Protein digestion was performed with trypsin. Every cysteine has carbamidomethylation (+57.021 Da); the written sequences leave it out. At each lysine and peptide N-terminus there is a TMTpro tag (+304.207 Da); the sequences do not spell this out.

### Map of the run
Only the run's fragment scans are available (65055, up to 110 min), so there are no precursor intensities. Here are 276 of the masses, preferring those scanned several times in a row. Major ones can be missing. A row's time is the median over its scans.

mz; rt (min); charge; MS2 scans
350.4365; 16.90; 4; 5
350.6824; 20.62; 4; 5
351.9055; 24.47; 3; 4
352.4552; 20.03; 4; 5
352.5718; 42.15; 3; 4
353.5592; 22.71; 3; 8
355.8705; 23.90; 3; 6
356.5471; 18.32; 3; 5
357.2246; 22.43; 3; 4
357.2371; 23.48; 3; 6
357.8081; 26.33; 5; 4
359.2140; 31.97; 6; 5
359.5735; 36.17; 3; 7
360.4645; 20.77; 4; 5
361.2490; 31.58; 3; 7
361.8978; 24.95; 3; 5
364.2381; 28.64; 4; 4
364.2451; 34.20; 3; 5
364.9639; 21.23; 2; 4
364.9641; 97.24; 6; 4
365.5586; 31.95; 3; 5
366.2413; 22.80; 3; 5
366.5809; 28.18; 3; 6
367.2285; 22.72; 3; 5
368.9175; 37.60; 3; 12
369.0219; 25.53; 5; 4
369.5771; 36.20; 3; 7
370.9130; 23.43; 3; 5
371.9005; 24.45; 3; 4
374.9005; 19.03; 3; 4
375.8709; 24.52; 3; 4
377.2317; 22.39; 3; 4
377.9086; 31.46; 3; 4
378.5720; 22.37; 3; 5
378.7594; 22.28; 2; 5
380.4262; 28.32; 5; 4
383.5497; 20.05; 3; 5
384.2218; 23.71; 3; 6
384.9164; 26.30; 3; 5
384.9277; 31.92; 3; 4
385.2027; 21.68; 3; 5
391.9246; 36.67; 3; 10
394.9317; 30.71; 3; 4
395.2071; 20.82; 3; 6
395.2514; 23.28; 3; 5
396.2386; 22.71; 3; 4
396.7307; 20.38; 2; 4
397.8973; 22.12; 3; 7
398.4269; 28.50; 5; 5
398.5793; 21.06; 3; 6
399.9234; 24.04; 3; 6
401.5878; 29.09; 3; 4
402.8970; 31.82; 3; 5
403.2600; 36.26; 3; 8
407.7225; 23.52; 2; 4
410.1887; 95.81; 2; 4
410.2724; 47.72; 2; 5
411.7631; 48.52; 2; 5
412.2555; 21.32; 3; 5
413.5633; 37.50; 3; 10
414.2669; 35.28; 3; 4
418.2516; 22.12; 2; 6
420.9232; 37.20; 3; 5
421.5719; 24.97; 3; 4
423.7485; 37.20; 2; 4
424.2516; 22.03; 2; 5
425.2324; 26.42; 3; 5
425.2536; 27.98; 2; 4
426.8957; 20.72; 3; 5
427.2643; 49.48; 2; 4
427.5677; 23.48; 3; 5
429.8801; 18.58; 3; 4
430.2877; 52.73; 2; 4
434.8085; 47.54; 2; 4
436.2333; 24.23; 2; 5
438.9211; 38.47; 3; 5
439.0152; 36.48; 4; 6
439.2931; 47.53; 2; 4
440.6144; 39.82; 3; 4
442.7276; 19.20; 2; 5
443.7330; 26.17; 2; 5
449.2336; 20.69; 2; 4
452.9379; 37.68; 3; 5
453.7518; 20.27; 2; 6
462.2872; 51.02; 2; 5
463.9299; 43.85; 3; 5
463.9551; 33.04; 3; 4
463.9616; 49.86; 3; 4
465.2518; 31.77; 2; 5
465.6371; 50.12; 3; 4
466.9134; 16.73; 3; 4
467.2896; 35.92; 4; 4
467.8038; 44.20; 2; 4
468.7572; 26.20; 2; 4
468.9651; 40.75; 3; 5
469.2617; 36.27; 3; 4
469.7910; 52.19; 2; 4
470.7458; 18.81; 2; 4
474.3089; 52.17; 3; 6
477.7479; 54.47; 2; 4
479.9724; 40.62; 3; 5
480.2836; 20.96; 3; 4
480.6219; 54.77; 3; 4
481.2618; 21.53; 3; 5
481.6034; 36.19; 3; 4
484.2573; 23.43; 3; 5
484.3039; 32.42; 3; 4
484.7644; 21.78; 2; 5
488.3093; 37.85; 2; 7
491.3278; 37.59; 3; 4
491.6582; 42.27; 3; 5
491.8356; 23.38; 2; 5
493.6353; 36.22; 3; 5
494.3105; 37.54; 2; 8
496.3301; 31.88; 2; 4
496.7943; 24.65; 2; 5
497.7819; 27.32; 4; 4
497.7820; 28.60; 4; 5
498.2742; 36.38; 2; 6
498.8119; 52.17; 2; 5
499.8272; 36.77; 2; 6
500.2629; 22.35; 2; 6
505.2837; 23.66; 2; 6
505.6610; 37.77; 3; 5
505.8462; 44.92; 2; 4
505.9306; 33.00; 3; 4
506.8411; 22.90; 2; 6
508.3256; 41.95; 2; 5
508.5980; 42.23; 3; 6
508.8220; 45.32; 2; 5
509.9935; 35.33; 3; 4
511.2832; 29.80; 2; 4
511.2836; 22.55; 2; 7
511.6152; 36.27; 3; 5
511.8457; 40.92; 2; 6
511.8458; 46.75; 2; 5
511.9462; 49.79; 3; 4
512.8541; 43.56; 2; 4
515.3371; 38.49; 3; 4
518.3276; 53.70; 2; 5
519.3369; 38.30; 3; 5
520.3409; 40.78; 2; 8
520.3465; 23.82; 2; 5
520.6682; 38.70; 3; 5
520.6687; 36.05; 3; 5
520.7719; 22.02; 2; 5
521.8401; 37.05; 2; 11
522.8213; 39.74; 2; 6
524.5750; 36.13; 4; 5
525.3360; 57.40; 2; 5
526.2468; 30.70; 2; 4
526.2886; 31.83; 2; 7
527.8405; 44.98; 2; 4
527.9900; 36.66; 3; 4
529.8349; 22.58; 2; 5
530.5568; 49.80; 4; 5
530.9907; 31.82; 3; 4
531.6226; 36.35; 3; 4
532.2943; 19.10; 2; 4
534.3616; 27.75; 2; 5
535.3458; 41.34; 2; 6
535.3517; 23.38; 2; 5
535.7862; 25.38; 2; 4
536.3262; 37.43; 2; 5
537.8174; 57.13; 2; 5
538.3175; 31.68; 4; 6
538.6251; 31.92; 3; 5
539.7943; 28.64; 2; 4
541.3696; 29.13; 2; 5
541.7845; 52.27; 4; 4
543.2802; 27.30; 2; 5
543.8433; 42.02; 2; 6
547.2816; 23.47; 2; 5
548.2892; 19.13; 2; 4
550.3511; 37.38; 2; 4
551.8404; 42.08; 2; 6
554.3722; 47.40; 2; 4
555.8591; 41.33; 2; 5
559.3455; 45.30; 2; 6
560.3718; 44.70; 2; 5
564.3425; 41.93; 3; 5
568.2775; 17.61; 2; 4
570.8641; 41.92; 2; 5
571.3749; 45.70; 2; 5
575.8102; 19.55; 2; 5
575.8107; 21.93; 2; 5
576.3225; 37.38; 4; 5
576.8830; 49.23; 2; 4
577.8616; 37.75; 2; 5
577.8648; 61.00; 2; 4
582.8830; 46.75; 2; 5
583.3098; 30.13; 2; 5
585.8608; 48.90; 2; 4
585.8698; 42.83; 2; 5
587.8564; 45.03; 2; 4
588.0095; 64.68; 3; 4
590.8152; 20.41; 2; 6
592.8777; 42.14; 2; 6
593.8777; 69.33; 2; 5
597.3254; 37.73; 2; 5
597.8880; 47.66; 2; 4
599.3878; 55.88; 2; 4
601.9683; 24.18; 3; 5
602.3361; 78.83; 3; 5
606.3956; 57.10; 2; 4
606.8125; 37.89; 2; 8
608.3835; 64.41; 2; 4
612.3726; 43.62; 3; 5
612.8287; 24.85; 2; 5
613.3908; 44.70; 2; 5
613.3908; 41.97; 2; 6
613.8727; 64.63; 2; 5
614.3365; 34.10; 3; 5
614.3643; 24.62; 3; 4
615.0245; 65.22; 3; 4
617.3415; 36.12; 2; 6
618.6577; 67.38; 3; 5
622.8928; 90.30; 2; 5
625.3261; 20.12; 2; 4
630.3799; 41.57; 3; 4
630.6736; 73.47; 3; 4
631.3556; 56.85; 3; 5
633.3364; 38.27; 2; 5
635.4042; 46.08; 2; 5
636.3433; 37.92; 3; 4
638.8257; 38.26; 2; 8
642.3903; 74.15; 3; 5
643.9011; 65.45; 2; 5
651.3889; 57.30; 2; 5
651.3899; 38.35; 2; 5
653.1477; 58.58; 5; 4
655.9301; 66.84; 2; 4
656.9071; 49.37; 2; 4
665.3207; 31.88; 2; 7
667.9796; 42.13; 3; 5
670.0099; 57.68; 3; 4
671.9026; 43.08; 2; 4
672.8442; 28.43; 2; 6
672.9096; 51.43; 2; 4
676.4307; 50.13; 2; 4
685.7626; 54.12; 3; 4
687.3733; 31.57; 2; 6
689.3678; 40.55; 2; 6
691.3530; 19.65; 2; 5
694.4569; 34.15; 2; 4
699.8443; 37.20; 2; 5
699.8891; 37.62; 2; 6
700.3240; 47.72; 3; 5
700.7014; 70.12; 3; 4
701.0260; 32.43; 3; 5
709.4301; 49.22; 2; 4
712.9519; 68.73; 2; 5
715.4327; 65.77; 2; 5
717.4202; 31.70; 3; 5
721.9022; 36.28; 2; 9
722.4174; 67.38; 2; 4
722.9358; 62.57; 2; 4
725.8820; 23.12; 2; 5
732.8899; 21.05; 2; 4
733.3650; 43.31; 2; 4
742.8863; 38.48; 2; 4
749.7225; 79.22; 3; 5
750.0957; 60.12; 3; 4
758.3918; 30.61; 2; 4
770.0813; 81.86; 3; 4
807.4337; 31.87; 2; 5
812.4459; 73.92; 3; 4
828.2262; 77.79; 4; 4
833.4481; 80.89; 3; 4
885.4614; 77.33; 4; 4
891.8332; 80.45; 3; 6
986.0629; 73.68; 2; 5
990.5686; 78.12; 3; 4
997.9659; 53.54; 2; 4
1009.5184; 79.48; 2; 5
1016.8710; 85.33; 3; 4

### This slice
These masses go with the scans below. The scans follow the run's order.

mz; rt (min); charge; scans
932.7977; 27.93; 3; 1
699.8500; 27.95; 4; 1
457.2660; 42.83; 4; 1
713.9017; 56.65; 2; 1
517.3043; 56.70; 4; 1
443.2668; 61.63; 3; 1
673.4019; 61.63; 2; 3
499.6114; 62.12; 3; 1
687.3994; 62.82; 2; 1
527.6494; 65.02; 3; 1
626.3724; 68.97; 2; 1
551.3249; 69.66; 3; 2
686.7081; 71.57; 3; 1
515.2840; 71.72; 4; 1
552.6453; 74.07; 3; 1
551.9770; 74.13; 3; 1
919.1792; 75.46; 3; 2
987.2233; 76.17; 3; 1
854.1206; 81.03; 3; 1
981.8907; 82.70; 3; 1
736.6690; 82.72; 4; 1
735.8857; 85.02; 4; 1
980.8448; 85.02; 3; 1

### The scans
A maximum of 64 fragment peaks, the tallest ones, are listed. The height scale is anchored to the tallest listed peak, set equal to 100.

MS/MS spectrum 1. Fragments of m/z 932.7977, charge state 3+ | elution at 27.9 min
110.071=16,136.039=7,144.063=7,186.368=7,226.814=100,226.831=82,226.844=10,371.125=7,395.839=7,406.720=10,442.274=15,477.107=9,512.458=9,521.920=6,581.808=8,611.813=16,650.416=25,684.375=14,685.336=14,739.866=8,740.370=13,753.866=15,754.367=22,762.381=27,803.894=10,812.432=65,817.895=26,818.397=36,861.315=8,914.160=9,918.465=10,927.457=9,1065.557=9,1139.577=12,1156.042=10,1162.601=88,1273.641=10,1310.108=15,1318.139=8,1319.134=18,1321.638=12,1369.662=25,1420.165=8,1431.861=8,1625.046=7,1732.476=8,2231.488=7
ID: HNQQPTETEHQPGNEDKQA
Certainty: 0.99
Annotation: 650.416 y_3 +KQA; 1065.557 y_7; 1162.601 y_8 +P; 581.808 y_8^2; 442.274 b_1 +H; 684.375 b_3 +NQ; 812.432 b_4 +Q; 406.720 b_4^2; 1139.577 b_7 +PTE; 1369.662 b_9 +TE; 685.336 b_9^2; 753.866 b_10^2 +H; 817.895 b_11^2 +Q; 1273.641 y_9-17; 611.813 b_8-18^2; 110.071 immonium H; 754.367 b_10^2 isotope; 818.397 b_11^2 isotope

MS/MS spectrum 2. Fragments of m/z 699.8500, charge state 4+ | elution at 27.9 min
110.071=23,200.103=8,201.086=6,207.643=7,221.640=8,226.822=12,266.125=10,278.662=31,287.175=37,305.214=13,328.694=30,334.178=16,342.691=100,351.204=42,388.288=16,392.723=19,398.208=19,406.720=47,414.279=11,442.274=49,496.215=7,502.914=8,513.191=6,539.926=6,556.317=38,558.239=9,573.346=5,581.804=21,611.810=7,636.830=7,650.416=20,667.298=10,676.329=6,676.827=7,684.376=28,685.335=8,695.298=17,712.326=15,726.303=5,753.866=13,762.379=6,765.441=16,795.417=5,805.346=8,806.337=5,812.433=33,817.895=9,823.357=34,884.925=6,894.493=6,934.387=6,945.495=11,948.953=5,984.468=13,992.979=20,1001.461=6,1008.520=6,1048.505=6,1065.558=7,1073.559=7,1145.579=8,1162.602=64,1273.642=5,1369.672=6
Same neutral mass as scan 1, in a different charge state and at about the same time. Recurring here: that scan's b_9, b_9^2, b_10^2, b_11^2, y_3, y_7, y_8 and y_8^2.
ID: HNQQPTETEHQPGNEDKQA
Certainty: 0.99
Annotation: 650.416 y_3 +KQA; 765.441 y_4 +D; 894.493 y_5 +E; 1008.520 y_6 +N; 1065.558 y_7 +G; 1162.602 y_8 +P; 581.804 y_8^2; 992.979 y_15^2; 442.274 b_1 +H; 221.640 b_1^2; 556.317 b_2 +N; 278.662 b_2^2; 684.376 b_3 +Q; 342.691 b_3^2; 812.433 b_4 +Q; 406.720 b_4^2; 1369.672 b_9; 685.335 b_9^2; 753.866 b_10^2 +H; 502.914 b_10^3; 817.895 b_11^2 +Q; 200.103 y_2-18; 201.086 y_2-17; 1145.579 y_8-17; 1273.642 y_9-17; 636.830 y_9-18^2; 884.925 y_13-18^2; 984.468 y_15-17^2; 334.178 b_3-17^2; 398.208 b_4-17^2; 611.810 b_8-18^2; 676.329 b_9-18^2; 676.827 b_9-17^2; 414.279 a_1; 266.125 internal HQ; 496.215 internal TEHQ; 513.191 internal PGNED; 558.239 internal PTETE; 695.298 internal PTETEH; 945.495 internal PGNEDK; 110.071 immonium H; 305.214 whole tag

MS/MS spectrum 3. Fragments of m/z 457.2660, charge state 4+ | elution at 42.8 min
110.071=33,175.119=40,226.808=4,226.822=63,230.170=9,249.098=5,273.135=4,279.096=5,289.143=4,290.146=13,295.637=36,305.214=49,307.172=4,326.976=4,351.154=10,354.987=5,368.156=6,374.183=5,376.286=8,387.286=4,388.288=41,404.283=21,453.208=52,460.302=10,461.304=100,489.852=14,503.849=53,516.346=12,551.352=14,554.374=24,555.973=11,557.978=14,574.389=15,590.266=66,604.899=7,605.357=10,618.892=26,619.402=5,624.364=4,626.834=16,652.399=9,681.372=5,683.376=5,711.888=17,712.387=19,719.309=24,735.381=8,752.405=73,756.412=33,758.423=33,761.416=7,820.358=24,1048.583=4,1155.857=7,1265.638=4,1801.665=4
ID: VGLKTEHYDR
Certainty: 0.99
Annotation: 175.119 y_1 +R; 290.146 y_2 +D; 453.208 y_3 +Y; 590.266 y_4 +H; 295.637 y_4^2; 719.309 y_5 +E; 820.358 y_6 +T; 626.834 y_7^2 +K; 683.376 y_8^2 +L; 711.888 y_9^2 +G; 404.283 b_1 +V; 461.304 b_2 +G; 574.389 b_3 +L; 503.849 b_4^2 +K; 554.374 b_5^2 +T; 618.892 b_6^2 +E; 351.154 y_5-18^2; 376.286 a_1; 279.096 internal YD; 368.156 internal TEH; 110.071 immonium H; 305.214 whole tag; 712.387 y_9^2 isotope

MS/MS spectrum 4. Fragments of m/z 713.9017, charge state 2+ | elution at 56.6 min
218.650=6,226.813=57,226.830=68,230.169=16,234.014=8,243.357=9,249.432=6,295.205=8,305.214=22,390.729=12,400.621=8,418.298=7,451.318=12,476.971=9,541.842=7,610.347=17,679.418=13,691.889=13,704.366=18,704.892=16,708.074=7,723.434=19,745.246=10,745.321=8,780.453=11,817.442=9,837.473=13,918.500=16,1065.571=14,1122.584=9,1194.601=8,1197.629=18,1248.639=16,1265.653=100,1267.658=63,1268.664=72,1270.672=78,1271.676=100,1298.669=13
ID: GFTLGGQSTVR
Certainty: 0.90
Annotation: 704.366 y_7; 817.442 y_8 +L; 918.500 y_9 +T; 1065.571 y_10 +F; 610.347 b_3 +GFT; 723.434 b_4 +L; 780.453 b_5 +G; 837.473 b_6 +G; 704.892 precursor-18^2; 305.214 whole tag

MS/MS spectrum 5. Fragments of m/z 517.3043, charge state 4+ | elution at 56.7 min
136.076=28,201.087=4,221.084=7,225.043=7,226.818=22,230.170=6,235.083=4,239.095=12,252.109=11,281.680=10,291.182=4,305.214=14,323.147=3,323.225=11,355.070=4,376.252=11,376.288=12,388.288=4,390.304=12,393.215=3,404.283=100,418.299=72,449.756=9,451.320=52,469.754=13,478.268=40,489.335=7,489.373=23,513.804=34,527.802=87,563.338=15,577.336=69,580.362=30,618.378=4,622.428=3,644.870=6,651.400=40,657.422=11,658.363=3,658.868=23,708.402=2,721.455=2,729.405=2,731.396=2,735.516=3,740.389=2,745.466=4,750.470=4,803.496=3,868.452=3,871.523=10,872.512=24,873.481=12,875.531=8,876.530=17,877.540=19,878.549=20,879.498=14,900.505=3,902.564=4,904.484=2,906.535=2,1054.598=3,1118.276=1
ID: NHATGLGVVYVAEK
Certainty: 0.99
Annotation: 451.320 y_1 +K; 580.362 y_2 +E; 651.400 y_3 +A; 750.470 y_4 +V; 393.215 b_5^2; 449.756 b_6^2 +L; 478.268 b_7^2 +G; 1054.598 b_8 +V; 527.802 b_8^2; 577.336 b_9^2 +V; 658.868 b_10^2 +Y; 708.402 b_11^2 +V; 563.338 y_2-17; 281.680 y_2-18^2; 469.754 b_7-17^2; 201.087 internal AE; 136.076 immonium Y; 305.214 whole tag

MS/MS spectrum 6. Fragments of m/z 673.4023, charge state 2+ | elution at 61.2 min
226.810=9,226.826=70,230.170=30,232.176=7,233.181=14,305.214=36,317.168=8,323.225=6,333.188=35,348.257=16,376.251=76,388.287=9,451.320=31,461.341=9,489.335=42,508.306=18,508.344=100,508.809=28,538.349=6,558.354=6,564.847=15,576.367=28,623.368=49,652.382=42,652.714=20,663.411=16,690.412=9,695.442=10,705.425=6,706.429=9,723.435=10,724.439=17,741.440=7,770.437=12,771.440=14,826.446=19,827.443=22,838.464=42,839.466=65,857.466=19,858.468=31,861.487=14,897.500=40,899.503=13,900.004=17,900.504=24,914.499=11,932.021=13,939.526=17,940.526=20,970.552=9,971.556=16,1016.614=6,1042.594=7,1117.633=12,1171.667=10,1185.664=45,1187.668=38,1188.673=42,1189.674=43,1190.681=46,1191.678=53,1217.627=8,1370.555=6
ID: AISFDGK
Certainty: 0.99
Annotation: 451.320 y_1 +K; 508.344 y_2 +G; 623.368 y_3 +D; 770.437 y_4 +F; 857.466 y_5 +S; 970.552 y_6 +I; 376.251 b_1 +A; 489.335 b_2 +I; 576.367 b_3 +S; 723.435 b_4 +F; 838.464 b_5 +D; 558.354 b_3-18; 705.425 b_4-18; 348.257 a_1; 461.341 a_2; 695.442 a_4; 305.214 whole tag

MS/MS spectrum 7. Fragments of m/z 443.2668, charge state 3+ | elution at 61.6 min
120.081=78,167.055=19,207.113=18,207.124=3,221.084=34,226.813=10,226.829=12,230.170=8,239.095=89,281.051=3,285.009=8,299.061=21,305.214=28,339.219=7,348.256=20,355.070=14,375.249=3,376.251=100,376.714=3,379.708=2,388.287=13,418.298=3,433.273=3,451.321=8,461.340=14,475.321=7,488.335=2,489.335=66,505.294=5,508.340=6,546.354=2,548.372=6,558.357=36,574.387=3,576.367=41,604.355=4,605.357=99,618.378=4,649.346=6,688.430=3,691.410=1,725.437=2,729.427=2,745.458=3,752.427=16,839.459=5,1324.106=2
Compared with scan 6, this peptide measures about 18.01 Da lighter. Shared peaks include that scan's b_1, b_2, b_3, y_1 and y_2. Moved by the same mass: that scan's y_3 to 605.357, y_4 to 752.427, y_5 to 839.459.
ID: AISFD[Dehydrated]GK
Certainty: 0.90
Annotation: 451.321 y_1 +K; 508.340 y_2 +G; 605.357 y_3 +D[Dehydrated]; 752.427 y_4 +F; 376.714 y_4^2; 839.459 y_5 +S; 376.251 b_1 +A; 489.335 b_2 +I; 576.367 b_3 +S; 558.357 b_3-18; 348.256 a_1; 461.340 a_2; 548.372 a_3; 120.081 immonium F; 305.214 whole tag

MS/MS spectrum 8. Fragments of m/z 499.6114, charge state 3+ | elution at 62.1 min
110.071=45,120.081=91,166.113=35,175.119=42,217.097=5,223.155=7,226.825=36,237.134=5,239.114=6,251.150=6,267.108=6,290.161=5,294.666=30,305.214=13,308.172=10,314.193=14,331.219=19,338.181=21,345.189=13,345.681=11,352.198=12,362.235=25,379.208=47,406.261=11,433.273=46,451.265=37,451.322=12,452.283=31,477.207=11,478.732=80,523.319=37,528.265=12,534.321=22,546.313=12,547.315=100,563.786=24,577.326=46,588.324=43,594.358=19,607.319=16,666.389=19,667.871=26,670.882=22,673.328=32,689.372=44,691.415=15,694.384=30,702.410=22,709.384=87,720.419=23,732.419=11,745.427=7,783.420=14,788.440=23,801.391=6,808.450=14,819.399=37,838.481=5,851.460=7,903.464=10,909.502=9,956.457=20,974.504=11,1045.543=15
ID: FAADVTHIYR
Certainty: 0.99
Annotation: 175.119 y_1 +R; 338.181 y_2 +Y; 451.265 y_3 +I; 588.324 y_4 +H; 294.666 y_4^2; 689.372 y_5 +T; 345.189 y_5^2; 788.440 y_6 +V; 903.464 y_7 +D; 974.504 y_8 +A; 1045.543 y_9 +A; 452.283 b_1 +F; 523.319 b_2 +A; 594.358 b_3 +A; 709.384 b_4 +D; 808.450 b_5 +V; 909.502 b_6 +T; 352.198 internal THI; 110.071 immonium H; 120.081 immonium F; 305.214 whole tag

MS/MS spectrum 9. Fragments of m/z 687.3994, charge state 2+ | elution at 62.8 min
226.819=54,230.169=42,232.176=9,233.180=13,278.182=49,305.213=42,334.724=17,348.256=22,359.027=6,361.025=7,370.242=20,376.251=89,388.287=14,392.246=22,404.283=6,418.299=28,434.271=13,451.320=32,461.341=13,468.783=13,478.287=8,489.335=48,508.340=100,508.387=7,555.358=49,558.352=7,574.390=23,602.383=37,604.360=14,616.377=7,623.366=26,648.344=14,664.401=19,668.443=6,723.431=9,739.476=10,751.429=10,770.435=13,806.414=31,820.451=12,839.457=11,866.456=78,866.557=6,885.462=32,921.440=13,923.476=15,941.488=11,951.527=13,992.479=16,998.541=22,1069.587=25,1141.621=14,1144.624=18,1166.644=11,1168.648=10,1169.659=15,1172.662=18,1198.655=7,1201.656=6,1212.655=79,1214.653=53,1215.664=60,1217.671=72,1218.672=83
Compared with scan 6, this peptide measures about 27.99 Da heavier. Recurring here: that scan's b_1, b_2, y_1, y_2, y_3 and y_4. Moved by the same mass: that scan's b_3 to 604.360, b_4 to 751.429, b_5 to 866.456, y_5 to 885.462, y_6 to 998.541.
ID: AIS[Formyl]FDGK
Certainty: 0.90
Annotation: 451.320 y_1 +K; 508.340 y_2 +G; 623.366 y_3 +D; 770.435 y_4 +F; 885.462 y_5 +S[Formyl]; 998.541 y_6 +I; 376.251 b_1 +A; 489.335 b_2 +I; 604.360 b_3 +S[Formyl]; 751.429 b_4 +F; 866.456 b_5 +D; 923.476 b_6 +G; 348.256 a_1; 461.341 a_2; 723.431 a_4; 305.213 whole tag

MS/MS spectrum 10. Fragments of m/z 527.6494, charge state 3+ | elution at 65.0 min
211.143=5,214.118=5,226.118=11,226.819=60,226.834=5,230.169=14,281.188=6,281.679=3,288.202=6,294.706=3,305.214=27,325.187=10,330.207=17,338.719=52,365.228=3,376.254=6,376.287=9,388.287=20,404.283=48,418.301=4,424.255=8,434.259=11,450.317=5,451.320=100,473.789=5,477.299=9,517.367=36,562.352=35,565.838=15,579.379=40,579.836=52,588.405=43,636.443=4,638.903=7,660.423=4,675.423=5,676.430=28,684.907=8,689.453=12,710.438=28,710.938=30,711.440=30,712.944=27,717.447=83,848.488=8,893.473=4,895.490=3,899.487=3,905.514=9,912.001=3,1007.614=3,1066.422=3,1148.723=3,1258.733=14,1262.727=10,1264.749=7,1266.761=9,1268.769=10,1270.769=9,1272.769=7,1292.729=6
ID: VLAEMGPQK
Certainty: 0.99
Annotation: 451.320 y_1 +K; 579.379 y_2 +Q; 676.430 y_3 +P; 338.719 y_3^2; 404.283 b_1 +V; 517.367 b_2 +L; 588.405 b_3 +A; 717.447 b_4 +E; 848.488 b_5 +M; 905.514 b_6 +G; 562.352 y_2-17; 281.679 y_2-17^2; 330.207 y_3-17^2; 376.287 a_1; 689.453 a_4; 226.118 internal PQ; 305.214 whole tag

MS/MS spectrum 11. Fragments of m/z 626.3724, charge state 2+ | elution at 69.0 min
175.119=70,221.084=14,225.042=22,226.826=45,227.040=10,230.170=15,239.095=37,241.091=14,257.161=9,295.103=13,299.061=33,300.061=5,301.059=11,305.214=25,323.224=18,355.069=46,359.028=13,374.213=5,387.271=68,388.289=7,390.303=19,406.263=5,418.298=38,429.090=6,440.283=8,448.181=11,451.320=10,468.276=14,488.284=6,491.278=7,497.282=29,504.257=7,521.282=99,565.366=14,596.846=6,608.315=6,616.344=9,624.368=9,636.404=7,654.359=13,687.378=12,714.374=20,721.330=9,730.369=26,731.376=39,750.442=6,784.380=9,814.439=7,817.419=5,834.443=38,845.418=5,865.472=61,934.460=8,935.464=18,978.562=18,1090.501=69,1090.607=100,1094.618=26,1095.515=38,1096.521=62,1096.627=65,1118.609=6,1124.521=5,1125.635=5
ID: IFAGGDIVR
Certainty: 0.99
Annotation: 175.119 y_1 +R; 387.271 y_3 +IV; 616.344 y_6 +GGD; 687.378 y_7 +A; 834.443 y_8 +F; 418.298 b_1 +I; 565.366 b_2 +F; 636.404 b_3 +A; 750.442 b_5 +GG; 865.472 b_6 +D; 978.562 b_7 +I; 257.161 y_2-17; 817.419 y_8-17; 390.303 a_1; 305.214 whole tag

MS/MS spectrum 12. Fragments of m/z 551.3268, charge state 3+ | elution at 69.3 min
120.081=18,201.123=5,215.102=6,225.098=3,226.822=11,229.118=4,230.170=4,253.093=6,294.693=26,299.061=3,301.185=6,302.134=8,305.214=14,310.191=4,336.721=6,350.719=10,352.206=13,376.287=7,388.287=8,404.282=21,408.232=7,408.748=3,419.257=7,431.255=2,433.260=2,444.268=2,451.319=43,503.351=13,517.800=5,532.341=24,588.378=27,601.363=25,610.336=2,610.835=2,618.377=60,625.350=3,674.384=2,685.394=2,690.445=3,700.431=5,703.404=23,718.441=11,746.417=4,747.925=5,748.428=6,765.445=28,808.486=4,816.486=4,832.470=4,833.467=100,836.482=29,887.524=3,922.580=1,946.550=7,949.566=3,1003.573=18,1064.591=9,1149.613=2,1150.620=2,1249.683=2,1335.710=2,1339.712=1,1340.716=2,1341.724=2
ID: VVDFAIDHK
Certainty: 0.99
Annotation: 451.319 y_1 +K; 588.378 y_2 +H; 294.693 y_2^2; 703.404 y_3 +D; 352.206 y_3^2; 816.486 y_4 +I; 408.748 y_4^2; 887.524 y_5 +A; 444.268 y_5^2; 517.800 y_6^2 +F; 1149.613 y_7 +D; 404.282 b_1 +V; 503.351 b_2 +V; 618.377 b_3 +D; 765.445 b_4 +F; 836.482 b_5 +A; 949.566 b_6 +I; 1064.591 b_7 +D; 685.394 y_3-18; 376.287 a_1; 808.486 a_5; 201.123 internal ID-28; 215.102 internal VD; 225.098 internal DH-28; 229.118 internal ID; 253.093 internal DH; 120.081 immonium F; 305.214 whole tag; 1150.620 y_7 isotope

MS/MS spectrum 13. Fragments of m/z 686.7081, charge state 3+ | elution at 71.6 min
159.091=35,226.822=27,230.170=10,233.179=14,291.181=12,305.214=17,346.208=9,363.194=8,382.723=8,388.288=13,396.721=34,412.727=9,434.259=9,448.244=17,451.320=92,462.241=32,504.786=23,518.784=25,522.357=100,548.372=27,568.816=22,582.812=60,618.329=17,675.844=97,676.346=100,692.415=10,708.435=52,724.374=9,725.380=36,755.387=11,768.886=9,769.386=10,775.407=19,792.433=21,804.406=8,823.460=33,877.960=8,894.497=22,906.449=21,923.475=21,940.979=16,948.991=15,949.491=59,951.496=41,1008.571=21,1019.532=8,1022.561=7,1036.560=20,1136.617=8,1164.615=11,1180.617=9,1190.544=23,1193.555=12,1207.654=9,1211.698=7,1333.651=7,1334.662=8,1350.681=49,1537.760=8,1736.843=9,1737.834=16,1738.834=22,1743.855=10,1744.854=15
ID: RMAEMIQADWAK
Certainty: 0.99
Annotation: 451.320 y_1 +K; 522.357 y_2 +A; 708.435 y_3 +W; 823.460 y_4 +D; 894.497 y_5 +A; 1022.561 y_6 +Q; 792.433 b_4; 396.721 b_4^2; 923.475 b_5 +M; 462.241 b_5^2; 1036.560 b_6 +I; 518.784 b_6^2; 1164.615 b_7 +Q; 582.812 b_7^2; 618.329 b_8^2 +A; 1350.681 b_9 +D; 675.844 b_9^2; 768.886 b_10^2 +W; 804.406 b_11^2 +A; 346.208 y_3-17^2; 775.407 b_4-17; 906.449 b_5-17; 1019.532 b_6-17; 1333.651 b_9-17; 1008.571 a_6; 1136.617 a_7; 159.091 immonium W; 305.214 whole tag; 676.346 b_9^2 isotope; 769.386 b_10^2 isotope; 1334.662 b_9-17 isotope

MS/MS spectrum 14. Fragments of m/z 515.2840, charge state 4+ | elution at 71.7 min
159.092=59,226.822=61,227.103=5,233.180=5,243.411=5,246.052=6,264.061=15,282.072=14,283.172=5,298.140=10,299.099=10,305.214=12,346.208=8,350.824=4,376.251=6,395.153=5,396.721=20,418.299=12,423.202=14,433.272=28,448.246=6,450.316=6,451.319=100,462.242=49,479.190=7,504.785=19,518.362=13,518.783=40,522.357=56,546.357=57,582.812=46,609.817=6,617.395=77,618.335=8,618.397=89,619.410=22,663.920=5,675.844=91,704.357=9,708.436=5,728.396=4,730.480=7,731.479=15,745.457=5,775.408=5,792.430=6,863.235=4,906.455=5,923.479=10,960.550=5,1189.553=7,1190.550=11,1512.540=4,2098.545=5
Same neutral mass as scan 13, at another charge and at about the same time. Recurring here: scan 13's b_5^2, b_6^2, b_7^2, b_8^2, b_9^2, y_1, y_2 and y_3.
ID: RMAEMIQADWAK
Certainty: 0.99
Annotation: 451.319 y_1 +K; 522.357 y_2 +A; 708.436 y_3 +W; 792.430 b_4; 396.721 b_4^2; 923.479 b_5 +M; 462.242 b_5^2; 518.783 b_6^2 +I; 582.812 b_7^2 +Q; 618.335 b_8^2 +A; 675.844 b_9^2 +D; 346.208 y_3-17^2; 775.408 b_4-17; 906.455 b_5-17; 609.817 b_8-17^2; 159.092 immonium W; 305.214 whole tag

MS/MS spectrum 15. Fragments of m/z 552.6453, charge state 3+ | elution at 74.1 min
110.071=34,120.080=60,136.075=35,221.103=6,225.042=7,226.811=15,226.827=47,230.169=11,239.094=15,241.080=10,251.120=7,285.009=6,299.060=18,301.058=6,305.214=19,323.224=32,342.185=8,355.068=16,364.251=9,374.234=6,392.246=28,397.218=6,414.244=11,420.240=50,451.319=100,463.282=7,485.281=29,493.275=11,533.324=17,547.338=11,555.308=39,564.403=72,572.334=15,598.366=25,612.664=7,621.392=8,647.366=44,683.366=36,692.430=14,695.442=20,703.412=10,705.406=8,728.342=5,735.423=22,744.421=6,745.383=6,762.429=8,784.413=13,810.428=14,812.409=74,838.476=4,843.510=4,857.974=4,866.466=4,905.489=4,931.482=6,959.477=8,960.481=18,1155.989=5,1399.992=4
ID: SYQEFMLK via the M+2 peak
Certainty: 0.99
Annotation: 451.319 y_1 +K; 564.403 y_2 +L; 695.442 y_3 +M; 392.246 b_1 +S; 555.308 b_2 +Y; 683.366 b_3 +Q; 812.409 b_4 +E; 959.477 b_5 +F; 364.251 a_1; 784.413 a_4; 931.482 a_5; 120.080 immonium F; 136.075 immonium Y; 305.214 whole tag; 960.481 b_5 isotope

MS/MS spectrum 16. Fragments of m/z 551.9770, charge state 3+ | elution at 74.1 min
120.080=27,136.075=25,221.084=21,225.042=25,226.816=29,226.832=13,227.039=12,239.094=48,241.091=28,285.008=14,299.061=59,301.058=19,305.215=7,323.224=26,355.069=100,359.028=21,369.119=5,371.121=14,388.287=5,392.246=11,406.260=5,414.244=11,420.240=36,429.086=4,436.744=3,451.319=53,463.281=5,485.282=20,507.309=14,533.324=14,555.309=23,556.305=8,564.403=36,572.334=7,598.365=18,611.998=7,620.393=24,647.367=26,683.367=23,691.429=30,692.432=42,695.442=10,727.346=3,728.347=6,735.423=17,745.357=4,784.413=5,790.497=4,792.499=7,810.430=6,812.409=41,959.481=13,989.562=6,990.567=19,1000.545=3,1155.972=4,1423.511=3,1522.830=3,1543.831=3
ID: SYQEFMLK
Certainty: 0.99
Annotation: 451.319 y_1 +K; 564.403 y_2 +L; 695.442 y_3 +M; 392.246 b_1 +S; 555.309 b_2 +Y; 683.367 b_3 +Q; 812.409 b_4 +E; 959.481 b_5 +F; 784.413 a_4; 120.080 immonium F; 136.075 immonium Y; 305.215 whole tag

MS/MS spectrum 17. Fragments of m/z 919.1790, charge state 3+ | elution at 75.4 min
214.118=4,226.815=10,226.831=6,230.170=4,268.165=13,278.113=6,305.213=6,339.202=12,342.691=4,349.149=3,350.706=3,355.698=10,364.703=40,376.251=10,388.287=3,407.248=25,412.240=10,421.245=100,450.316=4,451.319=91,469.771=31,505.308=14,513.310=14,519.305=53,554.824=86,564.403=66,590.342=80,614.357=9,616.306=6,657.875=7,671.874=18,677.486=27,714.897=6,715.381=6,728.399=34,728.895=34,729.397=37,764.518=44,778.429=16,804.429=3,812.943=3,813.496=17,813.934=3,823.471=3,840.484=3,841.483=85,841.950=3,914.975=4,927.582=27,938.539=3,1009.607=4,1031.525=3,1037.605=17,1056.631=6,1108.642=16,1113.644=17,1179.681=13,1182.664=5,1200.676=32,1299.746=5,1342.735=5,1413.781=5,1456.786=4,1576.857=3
ID: AHTNLPVAAYNVSGEYSLIK
Certainty: 0.99
Annotation: 451.319 y_1 +K; 564.403 y_2 +I; 677.486 y_3 +L; 764.518 y_4 +S; 927.582 y_5 +Y; 1056.631 y_6 +E; 1113.644 y_7 +G; 1200.676 y_8 +S; 1299.746 y_9 +V; 1413.781 y_10 +N; 1576.857 y_11 +Y; 376.251 b_1 +A; 513.310 b_2 +H; 614.357 b_3 +T; 728.399 b_4 +N; 364.703 b_4^2; 841.483 b_5 +L; 421.245 b_5^2; 938.539 b_6 +P; 469.771 b_6^2; 1037.605 b_7 +V; 519.305 b_7^2; 1108.642 b_8 +A; 554.824 b_8^2; 1179.681 b_9 +A; 590.342 b_9^2; 1342.735 b_10 +Y; 671.874 b_10^2; 1456.786 b_11 +N; 728.895 b_11^2; 778.429 b_12^2 +V; 914.975 b_15^2 +SGE; 1182.664 y_8-18; 355.698 b_4-18^2; 823.471 b_5-18; 412.240 b_5-18^2; 812.943 b_13-18^2; 841.950 b_14-17^2; 1009.607 a_7; 214.118 internal NV; 268.165 internal PVA; 278.113 internal YN; 339.202 internal PVAA; 349.149 internal AYN; 616.306 internal PVAAYN; 305.213 whole tag; 729.397 b_11^2 isotope

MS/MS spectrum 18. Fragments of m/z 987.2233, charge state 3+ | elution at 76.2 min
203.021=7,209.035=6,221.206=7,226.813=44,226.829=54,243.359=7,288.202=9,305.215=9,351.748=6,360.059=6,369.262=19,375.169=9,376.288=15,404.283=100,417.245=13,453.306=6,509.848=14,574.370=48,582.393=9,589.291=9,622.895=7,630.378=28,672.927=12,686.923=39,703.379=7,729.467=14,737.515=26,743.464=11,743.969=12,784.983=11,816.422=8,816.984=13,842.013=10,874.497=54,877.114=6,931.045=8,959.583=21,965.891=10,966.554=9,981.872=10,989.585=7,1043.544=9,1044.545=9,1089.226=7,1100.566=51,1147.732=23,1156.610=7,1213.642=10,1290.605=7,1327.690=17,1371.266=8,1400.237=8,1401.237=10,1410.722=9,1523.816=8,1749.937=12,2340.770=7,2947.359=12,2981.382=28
ID: KPALEPQIM[Oxidation]NIGGAVNIGDEIR
Certainty: 0.99
Annotation: 288.202 y_2 +IR; 417.245 y_3 +E; 589.291 y_5 +GD; 816.422 y_7 +NI; 1043.544 y_10 +GAV; 1100.566 y_11 +G; 1213.642 y_12 +I; 1327.690 y_13 +N; 737.515 b_1 +K; 369.262 b_1^2; 453.306 b_3^2 +PA; 509.848 b_4^2 +L; 1147.732 b_5 +E; 574.370 b_5^2; 622.895 b_6^2 +P; 686.923 b_7^2 +Q; 743.464 b_8^2 +I; 816.984 b_9^2 +M[Oxidation]; 1410.722 y_14-64; 1523.816 y_15-64; 965.891 precursor-64^3; 375.169 internal IM[Oxidation]N; 305.215 whole tag; 743.969 b_8^2 isotope; 1044.545 y_10 isotope

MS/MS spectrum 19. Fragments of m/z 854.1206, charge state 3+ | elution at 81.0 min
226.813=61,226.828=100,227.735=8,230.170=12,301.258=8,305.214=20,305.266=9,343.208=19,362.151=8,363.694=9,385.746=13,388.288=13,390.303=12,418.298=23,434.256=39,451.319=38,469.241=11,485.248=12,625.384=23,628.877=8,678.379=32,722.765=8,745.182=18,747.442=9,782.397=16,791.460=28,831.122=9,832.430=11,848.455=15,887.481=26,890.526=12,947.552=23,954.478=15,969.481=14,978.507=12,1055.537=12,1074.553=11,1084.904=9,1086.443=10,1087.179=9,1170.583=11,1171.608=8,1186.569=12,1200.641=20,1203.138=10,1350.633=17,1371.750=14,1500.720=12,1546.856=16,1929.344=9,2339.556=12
ID: EPFLVGINTNTTHDNLFPAR
Certainty: 0.99
Annotation: 343.208 y_3 +PAR; 832.430 y_7; 969.481 y_8 +H; 485.248 y_8^2; 1500.720 y_13; 434.256 b_1 +E; 678.379 b_3 +PF; 791.460 b_4 +L; 890.526 b_5 +V; 947.552 b_6 +G; 1055.537 y_19-17^2; 1371.750 b_10-18; 305.214 whole tag
Looks chimeric with: ENAYTATMYHWFDSSK/3 at m/z 853.75, with 451.319 y_1; 625.384 y_3; 782.397 b_4; 887.481 y_5; 954.478 b_6; 1186.569 b_8

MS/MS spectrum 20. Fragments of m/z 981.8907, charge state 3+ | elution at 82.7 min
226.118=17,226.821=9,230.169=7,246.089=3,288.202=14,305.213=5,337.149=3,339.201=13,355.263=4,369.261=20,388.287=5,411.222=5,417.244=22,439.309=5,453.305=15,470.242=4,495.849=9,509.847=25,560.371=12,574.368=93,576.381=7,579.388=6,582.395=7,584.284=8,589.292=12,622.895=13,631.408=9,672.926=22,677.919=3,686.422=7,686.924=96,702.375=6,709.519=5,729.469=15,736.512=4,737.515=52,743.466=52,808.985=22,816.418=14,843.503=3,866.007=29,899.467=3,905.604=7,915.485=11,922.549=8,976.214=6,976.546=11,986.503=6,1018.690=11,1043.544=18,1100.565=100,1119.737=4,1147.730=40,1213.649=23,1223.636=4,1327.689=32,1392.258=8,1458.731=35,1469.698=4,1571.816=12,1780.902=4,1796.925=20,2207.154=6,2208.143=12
Relative to scan 18, the neutral mass is about 16.00 Da lighter. Recurring here: that scan's y_2, y_3, y_5, y_7, y_10, y_11, y_12 and y_13. Moved by the same mass, divided by the ion's charge: scan 18's b_9^2 to 808.985.
ID: KPALEPQIMNIGGAVNIGDEIR
Certainty: 0.99
Annotation: 288.202 y_2 +IR; 417.244 y_3 +E; 589.292 y_5 +GD; 702.375 y_6 +I; 816.418 y_7 +N; 915.485 y_8 +V; 1043.544 y_10 +GA; 1100.565 y_11 +G; 1213.649 y_12 +I; 1327.689 y_13 +N; 1458.731 y_14 +M; 1571.816 y_15 +I; 1796.925 y_17 +PQ; 2207.154 y_21; 737.515 b_1 +K; 369.261 b_1^2; 905.604 b_3 +PA; 453.305 b_3^2; 1018.690 b_4 +L; 509.847 b_4^2; 1147.730 b_5 +E; 574.368 b_5^2; 622.895 b_6^2 +P; 686.924 b_7^2 +Q; 743.466 b_8^2 +I; 808.985 b_9^2 +M; 866.007 b_10^2 +N; 922.549 b_11^2 +I; 677.919 b_7-18^2; 709.519 a_1; 1119.737 a_5; 976.214 precursor-17^3; 226.118 internal PQ; 246.089 internal MN; 339.201 internal PQI; 411.222 internal PALE; 470.242 internal PQIM; 584.284 internal PQIMN; 305.213 whole tag; 976.546 precursor-17^3 isotope; 2208.143 y_21 isotope

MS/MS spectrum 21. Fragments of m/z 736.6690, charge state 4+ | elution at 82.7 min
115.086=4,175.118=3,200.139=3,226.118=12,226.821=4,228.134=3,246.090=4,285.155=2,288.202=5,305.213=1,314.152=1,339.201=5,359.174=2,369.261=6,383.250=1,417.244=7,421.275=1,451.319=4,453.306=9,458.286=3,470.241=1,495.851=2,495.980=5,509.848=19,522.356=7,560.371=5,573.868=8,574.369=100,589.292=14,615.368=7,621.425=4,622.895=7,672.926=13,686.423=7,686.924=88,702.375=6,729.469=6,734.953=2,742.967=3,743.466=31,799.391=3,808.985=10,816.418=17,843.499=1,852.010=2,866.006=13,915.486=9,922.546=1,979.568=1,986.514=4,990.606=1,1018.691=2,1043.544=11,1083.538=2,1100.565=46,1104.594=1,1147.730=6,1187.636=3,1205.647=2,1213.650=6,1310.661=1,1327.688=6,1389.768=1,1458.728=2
Same neutral mass as scan 20, at another charge and at about the same time. The peaks in common include that scan's y_6, y_7, y_8, y_10, y_11, y_12, y_13 and y_14.
ID: KPALEPQIMNIGGAVNIGDEIR
Certainty: 0.99
Annotation: 175.118 y_1 +R; 288.202 y_2 +I; 417.244 y_3 +E; 589.292 y_5 +GD; 702.375 y_6 +I; 816.418 y_7 +N; 915.486 y_8 +V; 986.514 y_9 +A; 1043.544 y_10 +G; 1100.565 y_11 +G; 1213.650 y_12 +I; 1327.688 y_13 +N; 1458.728 y_14 +M; 369.261 b_1^2 +K; 453.306 b_3^2 +PA; 1018.691 b_4 +L; 509.848 b_4^2; 1147.730 b_5 +E; 574.369 b_5^2; 622.895 b_6^2 +P; 686.924 b_7^2 +Q; 743.466 b_8^2 +I; 808.985 b_9^2 +M; 866.006 b_10^2 +N; 922.546 b_11^2 +I; 979.568 b_13^2 +GG; 799.391 y_7-17; 1083.538 y_11-17; 1310.661 y_13-17; 734.953 b_8-17^2; 200.139 internal NI-28; 226.118 internal PQ; 228.134 internal NI; 246.090 internal MN; 285.155 internal NIG; 339.201 internal PQI; 359.174 internal IMN; 470.241 internal PQIM; 305.213 whole tag

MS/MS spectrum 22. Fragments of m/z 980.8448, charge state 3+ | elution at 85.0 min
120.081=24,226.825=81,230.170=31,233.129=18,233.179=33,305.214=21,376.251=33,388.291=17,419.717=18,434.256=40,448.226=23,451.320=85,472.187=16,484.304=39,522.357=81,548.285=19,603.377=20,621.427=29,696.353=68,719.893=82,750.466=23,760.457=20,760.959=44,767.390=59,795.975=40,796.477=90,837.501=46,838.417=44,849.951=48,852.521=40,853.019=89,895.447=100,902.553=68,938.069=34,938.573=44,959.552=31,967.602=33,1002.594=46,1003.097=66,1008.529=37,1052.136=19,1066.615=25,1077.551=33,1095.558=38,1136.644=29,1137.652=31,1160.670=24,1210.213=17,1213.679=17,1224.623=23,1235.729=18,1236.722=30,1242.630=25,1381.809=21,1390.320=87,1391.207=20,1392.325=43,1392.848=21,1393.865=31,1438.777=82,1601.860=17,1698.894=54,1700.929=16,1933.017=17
ID: EFDAAGISFPYPQMDVNFKR
Certainty: 0.99
Annotation: 967.602 y_5; 484.304 y_5^2; 1213.679 y_7 +MD; 1438.777 y_9 +PQ; 719.893 y_9^2; 1698.894 y_11 +PY; 849.951 y_11^2; 434.256 b_1 +E; 696.353 b_3 +FD; 767.390 b_4 +A; 895.447 b_6 +AG; 1008.529 b_7 +I; 1095.558 b_8 +S; 1242.630 b_9 +F; 1077.551 b_8-18; 1224.623 b_9-18; 472.187 internal PQMD; 120.081 immonium F; 305.214 whole tag
Looks chimeric with: ALNLQDKQAIVAEVSEVAK/3 at m/z 980.25, with 451.320 y_1; 522.357 y_2; 603.377 b_3; 621.427 y_3; 750.466 y_4; 837.501 y_5; 959.552 b_6; 1136.644 y_8

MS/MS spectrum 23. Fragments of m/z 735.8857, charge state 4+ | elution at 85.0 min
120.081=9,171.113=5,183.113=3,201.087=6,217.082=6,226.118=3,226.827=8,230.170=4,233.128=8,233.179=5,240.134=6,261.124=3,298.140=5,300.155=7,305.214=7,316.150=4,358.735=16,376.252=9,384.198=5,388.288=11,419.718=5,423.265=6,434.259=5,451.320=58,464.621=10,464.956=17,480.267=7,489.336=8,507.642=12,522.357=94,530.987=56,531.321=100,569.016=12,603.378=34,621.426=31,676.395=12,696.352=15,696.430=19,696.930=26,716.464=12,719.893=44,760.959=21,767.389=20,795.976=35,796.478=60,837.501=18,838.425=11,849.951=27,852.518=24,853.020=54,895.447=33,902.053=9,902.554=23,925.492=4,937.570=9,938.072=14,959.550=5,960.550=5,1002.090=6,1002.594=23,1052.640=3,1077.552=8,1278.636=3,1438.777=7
Same neutral mass as scan 22, at another charge and at about the same time. Shared peaks include scan 22's b_1, b_3, b_4, b_6, y_9, y_9^2 and y_11^2.
ID: EFDAAGISFPYPQMDVNFKR
Certainty: 0.90
Annotation: 1438.777 y_9; 719.893 y_9^2; 480.267 y_9^3; 849.951 y_11^2 +PY; 434.259 b_1 +E; 696.352 b_3 +FD; 767.389 b_4 +A; 838.425 b_5 +A; 895.447 b_6 +G; 1077.552 b_8-18; 120.081 immonium F; 305.214 whole tag
Looks chimeric with: ALNLQDKQAIVAEVSEVAK/4 at m/z 735.44, with 451.320 y_1; 489.336 b_2; 522.357 y_2; 603.378 b_3; 621.426 y_3; 716.464 b_4; 837.501 y_5; 959.550 b_6

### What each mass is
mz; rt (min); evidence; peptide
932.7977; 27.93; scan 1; HNQQPTETEHQPGNEDKQA
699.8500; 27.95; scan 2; HNQQPTETEHQPGNEDKQA
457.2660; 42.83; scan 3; VGLKTEHYDR
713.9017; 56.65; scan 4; GFTLGGQSTVR
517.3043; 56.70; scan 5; NHATGLGVVYVAEK
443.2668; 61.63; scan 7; AISFD[Dehydrated]GK
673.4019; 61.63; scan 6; AISFDGK
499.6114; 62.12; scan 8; FAADVTHIYR
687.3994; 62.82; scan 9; AIS[Formyl]FDGK
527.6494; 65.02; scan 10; VLAEMGPQK
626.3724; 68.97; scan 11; IFAGGDIVR
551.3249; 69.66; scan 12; VVDFAIDHK
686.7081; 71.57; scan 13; RMAEMIQADWAK
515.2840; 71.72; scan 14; RMAEMIQADWAK
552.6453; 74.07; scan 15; SYQEFMLK via the M+2 peak
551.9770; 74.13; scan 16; SYQEFMLK
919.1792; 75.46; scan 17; AHTNLPVAAYNVSGEYSLIK
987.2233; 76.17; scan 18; KPALEPQIM[Oxidation]NIGGAVNIGDEIR
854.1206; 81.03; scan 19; EPFLVGINTNTTHDNLFPAR
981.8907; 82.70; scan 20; KPALEPQIMNIGGAVNIGDEIR
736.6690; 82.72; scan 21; KPALEPQIMNIGGAVNIGDEIR
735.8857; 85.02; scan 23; EFDAAGISFPYPQMDVNFKR
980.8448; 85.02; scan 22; EFDAAGISFPYPQMDVNFKR